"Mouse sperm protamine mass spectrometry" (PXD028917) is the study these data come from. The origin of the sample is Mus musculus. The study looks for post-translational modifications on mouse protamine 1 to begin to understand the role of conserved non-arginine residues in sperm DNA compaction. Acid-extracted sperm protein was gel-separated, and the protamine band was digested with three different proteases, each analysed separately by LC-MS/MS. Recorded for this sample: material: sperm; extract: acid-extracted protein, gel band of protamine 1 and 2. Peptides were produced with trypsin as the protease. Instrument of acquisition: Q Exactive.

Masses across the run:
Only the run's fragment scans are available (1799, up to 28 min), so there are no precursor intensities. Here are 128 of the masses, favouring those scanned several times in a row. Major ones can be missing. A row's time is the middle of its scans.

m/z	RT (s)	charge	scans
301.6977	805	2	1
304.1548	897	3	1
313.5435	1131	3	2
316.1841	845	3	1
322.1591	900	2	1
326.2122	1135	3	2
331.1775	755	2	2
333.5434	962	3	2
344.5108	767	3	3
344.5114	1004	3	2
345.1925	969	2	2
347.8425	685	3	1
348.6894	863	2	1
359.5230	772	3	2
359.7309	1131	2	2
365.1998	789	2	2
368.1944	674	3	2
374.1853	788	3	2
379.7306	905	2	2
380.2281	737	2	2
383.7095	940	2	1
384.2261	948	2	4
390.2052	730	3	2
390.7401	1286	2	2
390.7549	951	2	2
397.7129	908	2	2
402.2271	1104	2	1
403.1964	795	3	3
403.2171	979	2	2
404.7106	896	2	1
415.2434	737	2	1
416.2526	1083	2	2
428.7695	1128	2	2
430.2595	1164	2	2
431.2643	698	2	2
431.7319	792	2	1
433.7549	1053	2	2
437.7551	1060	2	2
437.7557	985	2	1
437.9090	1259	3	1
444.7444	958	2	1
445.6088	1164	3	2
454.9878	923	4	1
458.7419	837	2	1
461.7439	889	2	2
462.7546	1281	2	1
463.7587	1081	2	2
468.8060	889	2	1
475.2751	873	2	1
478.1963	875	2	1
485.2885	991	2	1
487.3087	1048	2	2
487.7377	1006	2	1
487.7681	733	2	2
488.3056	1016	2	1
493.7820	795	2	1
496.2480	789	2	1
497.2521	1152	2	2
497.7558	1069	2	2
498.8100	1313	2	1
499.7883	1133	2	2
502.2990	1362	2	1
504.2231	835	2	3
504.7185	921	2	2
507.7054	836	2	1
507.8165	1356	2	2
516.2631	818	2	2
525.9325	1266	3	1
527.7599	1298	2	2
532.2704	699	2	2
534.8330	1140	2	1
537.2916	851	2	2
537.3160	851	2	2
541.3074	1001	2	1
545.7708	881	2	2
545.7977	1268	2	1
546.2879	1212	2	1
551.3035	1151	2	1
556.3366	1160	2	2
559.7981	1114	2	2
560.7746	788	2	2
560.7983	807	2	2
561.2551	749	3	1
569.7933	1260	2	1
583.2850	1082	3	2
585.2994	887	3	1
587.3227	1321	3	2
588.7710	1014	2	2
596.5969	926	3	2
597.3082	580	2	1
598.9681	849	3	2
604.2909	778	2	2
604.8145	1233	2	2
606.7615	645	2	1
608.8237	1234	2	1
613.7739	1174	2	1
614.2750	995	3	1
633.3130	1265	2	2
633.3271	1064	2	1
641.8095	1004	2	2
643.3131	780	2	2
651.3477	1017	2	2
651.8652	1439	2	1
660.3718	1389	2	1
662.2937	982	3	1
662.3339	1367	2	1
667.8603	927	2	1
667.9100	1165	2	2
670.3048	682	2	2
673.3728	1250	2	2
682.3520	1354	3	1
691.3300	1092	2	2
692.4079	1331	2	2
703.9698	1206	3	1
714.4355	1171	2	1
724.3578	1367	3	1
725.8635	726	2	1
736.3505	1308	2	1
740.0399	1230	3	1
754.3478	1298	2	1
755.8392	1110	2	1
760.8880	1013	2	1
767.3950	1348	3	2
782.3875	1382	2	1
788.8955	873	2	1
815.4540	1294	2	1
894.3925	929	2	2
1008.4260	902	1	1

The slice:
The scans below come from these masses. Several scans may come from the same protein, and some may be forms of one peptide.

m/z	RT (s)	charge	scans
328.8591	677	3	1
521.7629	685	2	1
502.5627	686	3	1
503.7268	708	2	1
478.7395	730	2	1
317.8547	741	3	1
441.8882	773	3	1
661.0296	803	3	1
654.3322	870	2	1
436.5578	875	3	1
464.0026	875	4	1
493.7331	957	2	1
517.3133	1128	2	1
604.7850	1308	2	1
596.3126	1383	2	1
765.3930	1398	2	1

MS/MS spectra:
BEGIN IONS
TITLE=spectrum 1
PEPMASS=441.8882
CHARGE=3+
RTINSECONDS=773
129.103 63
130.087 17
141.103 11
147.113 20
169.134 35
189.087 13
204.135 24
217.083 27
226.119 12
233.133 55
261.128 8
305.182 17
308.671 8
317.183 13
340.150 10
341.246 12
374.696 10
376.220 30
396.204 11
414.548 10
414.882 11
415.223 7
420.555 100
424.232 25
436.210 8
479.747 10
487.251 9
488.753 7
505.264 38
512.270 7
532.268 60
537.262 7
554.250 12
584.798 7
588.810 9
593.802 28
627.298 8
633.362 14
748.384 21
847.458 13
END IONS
Best hit: M[Oxidation]ISEVDKEATGK
Posterior probability: 0.99
From: Centrin-1 (Cetn1, P41209)
Matched peaks: parent-CH4SO+++ 420.56; y1-H2O 129.10; y10++ 532.27; a2 233.13; y5 505.26; y4 376.22; internal SE 217.08; y8++ 424.23; y2 204.14; y7 748.38; y1 147.11; y3 305.18; y1-NH3 130.09; y6 633.36; internal SE-CO 189.09; y6++ 317.18; y8 847.46; y9-H2O++ 479.75; y7++ 374.70; y11++ 588.81; y5-H2O 487.25; b6-CH4SO 627.30; y6-NH3++ 308.67; b2 261.13; parent-NH3+++ 436.21; b5-CH4SO 512.27; y9++ 488.75; y8-H2O++ 415.22

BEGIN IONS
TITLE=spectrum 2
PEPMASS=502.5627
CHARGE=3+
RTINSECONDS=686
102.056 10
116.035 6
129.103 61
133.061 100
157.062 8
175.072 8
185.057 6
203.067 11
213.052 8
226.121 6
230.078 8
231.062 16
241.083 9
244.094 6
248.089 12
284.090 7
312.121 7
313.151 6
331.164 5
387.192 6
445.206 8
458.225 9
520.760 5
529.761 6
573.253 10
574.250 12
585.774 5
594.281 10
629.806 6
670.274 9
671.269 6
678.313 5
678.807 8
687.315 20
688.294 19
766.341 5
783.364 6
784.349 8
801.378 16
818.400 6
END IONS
Best hit: SDKNENLKEEADN
Posterior probability: 0.99
From: Sperm surface protein Sp17 (Spa17, Q62252)
Matched peaks: y1 133.06; b12++ 687.32; b6 688.29; b7 801.38; y2-NH3 231.06; y2 248.09; b5 574.25; b2 203.07; imm. E 102.06; b10++ 594.28; internal KEEA 458.23; b7-NH3 784.35; b4 445.21; a2 175.07; y2-H2O 230.08; b12-NH3++ 678.81; b9++ 529.76; b2-H2O 185.06; b6-NH3 671.27; b3-H2O 313.15; internal NE 244.09; internal KEE 387.19; b11++ 629.81; b7-H2O 783.36; y1-NH3 116.04; y7 818.40; b9-H2O++ 520.76; b10-NH3++ 585.77; b12-H2O++ 678.31; b3 331.16

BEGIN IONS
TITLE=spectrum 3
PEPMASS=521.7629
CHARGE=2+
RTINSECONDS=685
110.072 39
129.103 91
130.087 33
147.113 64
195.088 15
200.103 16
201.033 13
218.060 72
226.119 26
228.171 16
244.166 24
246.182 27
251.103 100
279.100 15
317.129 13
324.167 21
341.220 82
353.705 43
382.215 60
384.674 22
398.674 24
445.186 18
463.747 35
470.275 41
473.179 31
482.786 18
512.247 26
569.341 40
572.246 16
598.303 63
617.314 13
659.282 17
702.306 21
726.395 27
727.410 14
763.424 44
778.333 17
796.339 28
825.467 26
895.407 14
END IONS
Best hit: GC[Carbamidomethyl]VKPC[Carbamidomethyl]PPK
Posterior probability: 0.95
From: Late cornified envelope-like proline-rich protein 1 (Lelp1, Q9DAE3)
Matched peaks: y1-H2O 129.10; y3 341.22; b2 218.06; y1 147.11; y5 598.30; y1-NH3 130.09; y6 726.40; y7 825.47; y2 244.17; b6 702.31; b3 317.13
Apparently also in the isolation window: DYGHVSHVK (2+, m/z 521.26): y2 246.18; b2 279.10; y4 470.28; b4 473.18; y5 569.34; b5 572.25; b6 659.28; y7 763.42; b7 796.34; b8 895.41

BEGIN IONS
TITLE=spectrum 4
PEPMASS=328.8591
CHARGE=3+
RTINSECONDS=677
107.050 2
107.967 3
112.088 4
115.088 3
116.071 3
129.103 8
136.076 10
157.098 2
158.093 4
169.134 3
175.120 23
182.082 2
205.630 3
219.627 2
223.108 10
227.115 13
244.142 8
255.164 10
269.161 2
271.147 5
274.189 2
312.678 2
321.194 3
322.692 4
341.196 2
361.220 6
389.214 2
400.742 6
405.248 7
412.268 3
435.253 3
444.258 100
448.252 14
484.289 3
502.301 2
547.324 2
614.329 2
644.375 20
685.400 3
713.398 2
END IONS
Best hit: PSRPVSSVR
Posterior probability: 0.99
From: Receptor accessory protein 6 (Reep6, D3YTR1)
Matched peaks: y8++ 444.26; y1 175.12; y6 644.38; y4 448.25; internal SR 244.14; y3 361.22; y7++ 400.74; imm. R-NH3 112.09; y1-NH3 158.09; y6++ 322.69; y8-H2O++ 435.25; b4++ 219.63; a2 157.10; y2 274.19; b5++ 269.16; b3 341.20; y5 547.32; b6++ 312.68

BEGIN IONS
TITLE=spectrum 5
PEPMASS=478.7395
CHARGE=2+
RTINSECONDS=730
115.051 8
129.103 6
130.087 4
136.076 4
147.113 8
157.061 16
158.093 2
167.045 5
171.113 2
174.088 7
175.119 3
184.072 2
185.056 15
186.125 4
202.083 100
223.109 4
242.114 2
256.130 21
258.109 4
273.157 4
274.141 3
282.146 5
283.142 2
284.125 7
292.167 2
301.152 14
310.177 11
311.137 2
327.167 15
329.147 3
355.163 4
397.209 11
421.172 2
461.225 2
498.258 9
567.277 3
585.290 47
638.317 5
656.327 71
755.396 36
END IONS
Best hit: SNVASTSYK
Posterior probability: 0.99
From: Centrin-1 (Cetn1, P41209)
Matched peaks: b2 202.08; y6 656.33; y5 585.29; y7 755.40; b2-NH3 185.06; b3 301.15; y2 310.18; y3 397.21; y4 498.26; y1 147.11; a2 174.09; b3-NH3 284.13; y1-H2O 129.10; y6-H2O 638.32; imm. Y 136.08; y1-NH3 130.09; b4-NH3 355.16; a3 273.16; y5-H2O 567.28; b2-H2O 184.07; b3-H2O 283.14; internal VA 171.11; y2-H2O 292.17

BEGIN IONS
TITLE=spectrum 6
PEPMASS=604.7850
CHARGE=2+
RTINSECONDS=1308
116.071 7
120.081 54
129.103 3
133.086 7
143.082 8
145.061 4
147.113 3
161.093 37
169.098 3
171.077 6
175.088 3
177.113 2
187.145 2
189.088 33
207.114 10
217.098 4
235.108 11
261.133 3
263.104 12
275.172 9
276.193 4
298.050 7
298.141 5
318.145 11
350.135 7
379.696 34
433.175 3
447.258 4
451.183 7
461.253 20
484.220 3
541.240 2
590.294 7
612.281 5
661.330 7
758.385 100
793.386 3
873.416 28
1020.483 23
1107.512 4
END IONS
Best hit: TSFDPAEWGAK
Posterior probability: 0.99
From: Sperm surface protein Sp17 (Spa17, Q62252)
Matched peaks: y7 758.39; imm. F 120.08; a2 161.09; y7++ 379.70; b2 189.09; y8 873.42; y9 1020.48; y4 461.25; internal FD 263.10; internal SF 235.11; b3-H2O 318.15; internal SF-CO 207.11; y3 275.17; y6 661.33; internal SFD 350.14; y5 590.29; b4 451.18; b2-H2O 171.08; internal PAEWGA 612.28; internal PAE 298.14; y10 1107.51; internal SF-H2O 217.10; y1 147.11; b4-H2O 433.18; internal PA 169.10; internal PAEW 484.22; y1-H2O 129.10; internal PAEWG 541.24

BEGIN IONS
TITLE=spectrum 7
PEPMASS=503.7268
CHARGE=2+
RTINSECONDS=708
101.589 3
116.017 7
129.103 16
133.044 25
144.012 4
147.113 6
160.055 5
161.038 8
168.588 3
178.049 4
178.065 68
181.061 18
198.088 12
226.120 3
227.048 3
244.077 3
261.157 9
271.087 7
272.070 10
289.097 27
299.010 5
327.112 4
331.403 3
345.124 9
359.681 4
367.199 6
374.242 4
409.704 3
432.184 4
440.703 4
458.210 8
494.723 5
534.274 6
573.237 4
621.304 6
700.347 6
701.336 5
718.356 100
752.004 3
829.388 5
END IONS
Best hit: C[Carbamidomethyl]QPSC[Carbamidomethyl]LNK
Posterior probability: 0.99
From: Late cornified envelope-like proline-rich protein 1 (Lelp1, Q9DAE3)
Matched peaks: y6 718.36; b2 289.10; a1 133.04; y1-H2O 129.10; b2-NH3 272.07; y2 261.16; internal PSC[Carbamidomethyl] 345.12; internal PSC[Carbamidomethyl]L 458.21; b2-H2O 271.09; y5 621.30; y6-H2O 700.35; y4 534.27; y1 147.11; y7-NH3 829.39; parent-H2O++ 494.72; y6-NH3 701.34; y3 374.24; internal PSC[Carbamidomethyl]-H2O 327.11; y6++ 359.68; internal QP 226.12

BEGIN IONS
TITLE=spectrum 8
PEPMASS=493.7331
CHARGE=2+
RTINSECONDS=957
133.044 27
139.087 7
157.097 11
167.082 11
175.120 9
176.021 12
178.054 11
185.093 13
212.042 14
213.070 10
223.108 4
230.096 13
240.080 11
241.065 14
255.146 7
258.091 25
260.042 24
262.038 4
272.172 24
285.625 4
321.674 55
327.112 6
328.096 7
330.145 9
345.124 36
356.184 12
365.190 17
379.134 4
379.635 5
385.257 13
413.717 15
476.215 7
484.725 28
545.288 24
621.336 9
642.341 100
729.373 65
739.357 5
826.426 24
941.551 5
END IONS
Best hit: C[Carbamidomethyl]PSPC[Carbamidomethyl]LPR
Posterior probability: 0.99
From: Late cornified envelope-like proline-rich protein 1 (Lelp1, Q9DAE3)
Matched peaks: y5 642.34; y6 729.37; y5++ 321.67; b3 345.12; parent-H2O++ 484.73; a1 133.04; b2 258.09; y4 545.29; y2 272.17; y7 826.43; y6++ 365.19; y7++ 413.72; y3 385.26; a2 230.10; internal PS 185.09; y6-H2O++ 356.18; internal PS-CO 157.10; internal PS-H2O 167.08; b2-H2O 240.08; y1 175.12; y2-NH3 255.15; b3-H2O 327.11

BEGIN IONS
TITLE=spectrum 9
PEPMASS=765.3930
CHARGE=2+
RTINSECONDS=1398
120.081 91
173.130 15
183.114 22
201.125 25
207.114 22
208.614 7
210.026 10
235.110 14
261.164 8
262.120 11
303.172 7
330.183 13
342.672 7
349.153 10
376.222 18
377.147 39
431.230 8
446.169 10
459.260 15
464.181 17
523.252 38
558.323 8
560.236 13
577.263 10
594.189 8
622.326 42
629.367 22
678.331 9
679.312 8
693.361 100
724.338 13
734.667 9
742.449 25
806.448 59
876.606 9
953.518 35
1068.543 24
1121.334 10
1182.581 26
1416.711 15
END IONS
Best hit: ISFNDFLAVM[Oxidation]TQK
Posterior probability: 0.99
From: Centrin-1 (Cetn1, P41209)
Matched peaks: y6 693.36; imm. F 120.08; y7 806.45; y5 622.33; internal FND 377.15; y4 523.25; y8 953.52; y10 1182.58; y7-CH4SO 742.45; b2 201.13; y9 1068.54; b2-H2O 183.11; internal SF-CO 207.11; y6-CH4SO 629.37; y3 376.22; internal SFND 464.18; a2 173.13; y4-CH4SO 459.26; internal SF 235.11; b6 724.34; b3-H2O 330.18; b5-NH3 560.24; internal FN 262.12; internal SFN 349.15; b5 577.26; y5-CH4SO 558.32; internal FL 261.16

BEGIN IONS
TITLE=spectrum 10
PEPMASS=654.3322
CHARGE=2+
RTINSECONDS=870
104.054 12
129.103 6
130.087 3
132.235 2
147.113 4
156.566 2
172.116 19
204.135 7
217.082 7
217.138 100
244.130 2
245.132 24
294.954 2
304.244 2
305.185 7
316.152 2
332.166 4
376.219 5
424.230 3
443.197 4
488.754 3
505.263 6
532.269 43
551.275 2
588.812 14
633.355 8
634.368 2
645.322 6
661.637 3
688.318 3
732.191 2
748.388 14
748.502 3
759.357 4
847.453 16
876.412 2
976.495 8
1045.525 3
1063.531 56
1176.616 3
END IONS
Relative to scan 1, this peptide measures about 15.99 Da lighter. The peaks in common include scan 1's y5, y6, y7, y8, y8++, y9++, y10++ and y11++. Shifted by that mass: scan 1's b2 to 245.13.
Best hit: MISEVDKEATGK
Posterior probability: 0.99
From: Centrin-1 (Cetn1, P41209)
Matched peaks: a2 217.14; y10 1063.53; y10++ 532.27; b2 245.13; y8 847.45; y11++ 588.81; y7 748.39; imm. M 104.05; y6 633.36; y9 976.50; internal SE 217.08; y2 204.14; y3 305.19; y1-H2O 129.10; y5 505.26; parent-H2O++ 645.32; y4 376.22; b3 332.17; b4-H2O 443.20; y1 147.11; y1-NH3 130.09; y9++ 488.75; y8++ 424.23; y10-H2O 1045.53; y11 1176.62; internal DK 244.13; internal SEV 316.15

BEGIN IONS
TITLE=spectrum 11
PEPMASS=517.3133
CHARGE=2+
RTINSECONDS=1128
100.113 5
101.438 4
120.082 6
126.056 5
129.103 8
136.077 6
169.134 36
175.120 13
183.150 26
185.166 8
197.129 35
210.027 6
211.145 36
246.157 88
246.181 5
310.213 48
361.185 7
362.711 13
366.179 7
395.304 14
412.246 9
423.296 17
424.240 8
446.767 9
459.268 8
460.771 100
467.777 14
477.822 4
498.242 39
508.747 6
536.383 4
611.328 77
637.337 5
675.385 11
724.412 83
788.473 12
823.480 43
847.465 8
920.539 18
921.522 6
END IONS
Best hit: LPVILHDAR
Posterior probability: 0.99
From: Receptor accessory protein 6 (Reep6, D3YTR1)
Matched peaks: y8++ 460.77; y2 246.16; y6 724.41; y5 611.33; b3 310.21; y7 823.48; y4 498.24; b2 211.15; internal PV-CO 169.13; internal PV 197.13; a2 183.15; y8 920.54; b4 423.30; a4 395.30; y1 175.12; y6++ 362.71; b7 788.47; internal PVILHD 675.39; y7++ 412.25; internal LHD 366.18; y3 361.19; b5 536.38

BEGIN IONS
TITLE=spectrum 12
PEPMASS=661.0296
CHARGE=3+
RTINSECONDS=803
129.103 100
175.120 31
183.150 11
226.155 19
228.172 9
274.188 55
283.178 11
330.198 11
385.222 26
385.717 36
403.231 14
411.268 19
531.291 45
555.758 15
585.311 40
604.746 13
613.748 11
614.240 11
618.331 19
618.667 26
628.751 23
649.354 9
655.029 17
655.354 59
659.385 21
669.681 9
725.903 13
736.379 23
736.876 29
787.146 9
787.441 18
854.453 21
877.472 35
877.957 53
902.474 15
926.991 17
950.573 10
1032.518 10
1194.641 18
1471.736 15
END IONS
Best hit: KVGPKPELTEDQKQEVR
Posterior probability: 0.99
From: Centrin-1 (Cetn1, P41209)
Matched peaks: parent-NH3+++ 655.35; y2 274.19; y4 531.29; y15+++ 585.31; y6-NH3++ 385.72; y15++ 877.47; y1 175.12; y12++ isotope 736.88; y3-H2O 385.22; y16+++ isotope 618.67; y12++ 736.38; y5 659.39; b15++ 854.45; y16+++ 618.33; internal PK 226.16; b11 1194.64; y6 787.44; y16++ 926.99; parent-H2O+++ 655.03; y12 1471.74; y7 902.47; y3 403.23; b13++ 725.90; internal GPK 283.18; y5++ 330.20; b9 950.57; b2 228.17

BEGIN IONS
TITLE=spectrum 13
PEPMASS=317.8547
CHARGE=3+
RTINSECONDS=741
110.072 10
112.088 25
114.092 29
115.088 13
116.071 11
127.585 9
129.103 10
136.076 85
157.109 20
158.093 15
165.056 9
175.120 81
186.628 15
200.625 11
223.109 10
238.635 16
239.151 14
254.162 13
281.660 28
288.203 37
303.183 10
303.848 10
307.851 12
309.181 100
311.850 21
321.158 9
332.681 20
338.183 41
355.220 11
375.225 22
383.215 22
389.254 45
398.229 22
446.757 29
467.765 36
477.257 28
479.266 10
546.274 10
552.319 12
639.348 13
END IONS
Best hit: RRSYTIR
Posterior probability: 0.99
From: Sperm protamine P1 (Prm1, P02319)
Matched peaks: imm. Y 136.08; y1 175.12; y3 389.25; y2 288.20; imm. R-NH3 112.09; b3-NH3 383.22; y6++ 398.23; parent-H2O+++ 311.85; b5++ 332.68; b2++ 157.11; y1-NH3 158.09; y5 639.35; y4 552.32; b3++ 200.63

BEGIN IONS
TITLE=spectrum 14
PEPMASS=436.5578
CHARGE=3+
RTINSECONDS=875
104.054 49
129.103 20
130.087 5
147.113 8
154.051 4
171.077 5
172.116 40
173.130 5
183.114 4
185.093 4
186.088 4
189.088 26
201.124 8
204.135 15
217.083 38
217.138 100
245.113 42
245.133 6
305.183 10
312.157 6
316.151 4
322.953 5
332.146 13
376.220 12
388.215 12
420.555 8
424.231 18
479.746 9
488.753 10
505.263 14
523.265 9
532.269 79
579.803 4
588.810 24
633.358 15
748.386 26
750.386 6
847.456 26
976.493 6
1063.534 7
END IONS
The same neutral mass as scan 10, in a different charge state and at about the same time. Shared peaks include that scan's y7, y8, y8++, y9, y9++, y10, y10++ and y11++.
Best hit: MISEVDKEATGK
Posterior probability: 0.99
From: Centrin-1 (Cetn1, P41209)
Matched peaks: a2 217.14; y10++ 532.27; imm. M 104.05; internal SE 217.08; y8 847.46; y7 748.39; internal SE-CO 189.09; y11++ 588.81; y1-H2O 129.10; y8++ 424.23; y2 204.14; y6 633.36; y5 505.26; y4 376.22; y3 305.18; y9++ 488.75; y10-H2O++ 523.27; y9-H2O++ 479.75; internal IS 201.12; y1 147.11; y10 1063.53; y9 976.49; b2 245.13; y1-NH3 130.09; internal IS-CO 173.13; internal IS-H2O 183.11; internal SEV 316.15; y11-H2O++ 579.80

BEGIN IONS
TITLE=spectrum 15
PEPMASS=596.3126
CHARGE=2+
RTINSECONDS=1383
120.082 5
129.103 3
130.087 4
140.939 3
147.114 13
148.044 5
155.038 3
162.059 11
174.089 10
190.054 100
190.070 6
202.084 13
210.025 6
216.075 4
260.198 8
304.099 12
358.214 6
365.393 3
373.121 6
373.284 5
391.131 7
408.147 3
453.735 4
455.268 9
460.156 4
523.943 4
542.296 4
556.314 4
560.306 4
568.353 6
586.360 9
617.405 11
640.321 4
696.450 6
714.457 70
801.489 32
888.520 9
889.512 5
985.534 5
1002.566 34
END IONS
Best hit: [Acetyl]-M[Oxidation]NSSPPFLLK
Posterior probability: 0.99
From: Sperm head and tail associated protein (Nsun4, C4P6S0)
Matched peaks: b1 190.05; y6 714.46; y9 1002.57; y7 801.49; y1 147.11; internal NS 202.08; b2 304.10; a1 162.06; y5 617.41; internal NS-CO 174.09; internal PPFL 455.27; y8 888.52; y2 260.20; b3 391.13; internal PPFLL 568.35; b3-H2O 373.12; internal PFL 358.21; y3 373.28; imm. F 120.08; y9-NH3 985.53; y1-NH3 130.09; b4-H2O 460.16; y1-H2O 129.10

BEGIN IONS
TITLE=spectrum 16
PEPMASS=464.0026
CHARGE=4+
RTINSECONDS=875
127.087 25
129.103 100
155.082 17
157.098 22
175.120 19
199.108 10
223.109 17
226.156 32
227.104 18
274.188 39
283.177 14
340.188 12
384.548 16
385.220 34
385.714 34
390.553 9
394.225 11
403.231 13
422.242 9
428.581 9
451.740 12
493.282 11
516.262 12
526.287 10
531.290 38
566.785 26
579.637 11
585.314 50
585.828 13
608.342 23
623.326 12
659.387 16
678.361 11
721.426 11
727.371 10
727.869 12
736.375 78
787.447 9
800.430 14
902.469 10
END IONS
Relative to scan 12, the neutral mass is about 128.09 Da lighter. Recurring here: scan 12's y2, y3, y4, y5, y6, y7, y12++ and y15+++.
Best hit: VGPKPELTEDQKQEVR
Posterior probability: 0.99
From: Centrin-1 (Cetn1, P41209)
Matched peaks: a2 129.10; y12++ 736.38; y15+++ 585.31; y2 274.19; y4 531.29; y6-NH3++ 385.71; y3-H2O 385.22; a3 226.16; y9++ 566.79; internal GP-CO 127.09; b6 608.34; b2 157.10; y1 175.12; internal PE 227.10; internal GP 155.08; y5 659.39; y13++ 800.43; internal GPK 283.18; y3 403.23; y8++ 516.26; y10++ 623.33; y7++ 451.74; y12-NH3++ 727.87; internal PEL 340.19; y6++ 394.23; b7 721.43; y7 902.47; y12-H2O++ 727.37; internal PE-CO 199.11; y6 787.45

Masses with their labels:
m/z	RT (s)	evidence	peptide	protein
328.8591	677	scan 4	PSRPVSSVR	Reep6
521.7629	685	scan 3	GC[Carbamidomethyl]VKPC[Carbamidomethyl]PPK	Lelp1
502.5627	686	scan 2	SDKNENLKEEADN	Spa17
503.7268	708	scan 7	C[Carbamidomethyl]QPSC[Carbamidomethyl]LNK	Lelp1
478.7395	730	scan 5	SNVASTSYK	Cetn1
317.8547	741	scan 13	RRSYTIR	Prm1
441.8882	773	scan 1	M[Oxidation]ISEVDKEATGK	Cetn1
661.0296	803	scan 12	KVGPKPELTEDQKQEVR	Cetn1
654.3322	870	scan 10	MISEVDKEATGK	Cetn1
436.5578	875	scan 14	MISEVDKEATGK	Cetn1
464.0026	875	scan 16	VGPKPELTEDQKQEVR	Cetn1
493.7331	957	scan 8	C[Carbamidomethyl]PSPC[Carbamidomethyl]LPR	Lelp1
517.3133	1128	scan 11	LPVILHDAR	Reep6
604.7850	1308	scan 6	TSFDPAEWGAK	Spa17
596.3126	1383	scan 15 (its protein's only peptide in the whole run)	[Acetyl]-M[Oxidation]NSSPPFLLK	Nsun4 (rests on one peptide)
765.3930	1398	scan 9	ISFNDFLAVM[Oxidation]TQK	Cetn1

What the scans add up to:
- Scans 1, 5, 9, 10, 12, 14 and 16: 5 peptides of Centrin-1 (Cetn1, P41209). These scans cover residues 8-16, 18-34 and 72-96 of its 172 residues.
- Scans 2 and 6: 2 peptides of Sperm surface protein Sp17 (Spa17, Q62252). These scans cover residues 53-63 and 137-149 of its 149 residues.
- Scans 3, 7 and 8: 3 peptides of Late cornified envelope-like proline-rich protein 1 (Lelp1, Q9DAE3). These scans cover residues 28-35 and 103-119 of its 120 residues.
- Scans 4 and 11: 2 peptides of Receptor accessory protein 6 (Reep6, D3YTR1). These scans cover residues 116-124 and 192-200 of its 599 residues.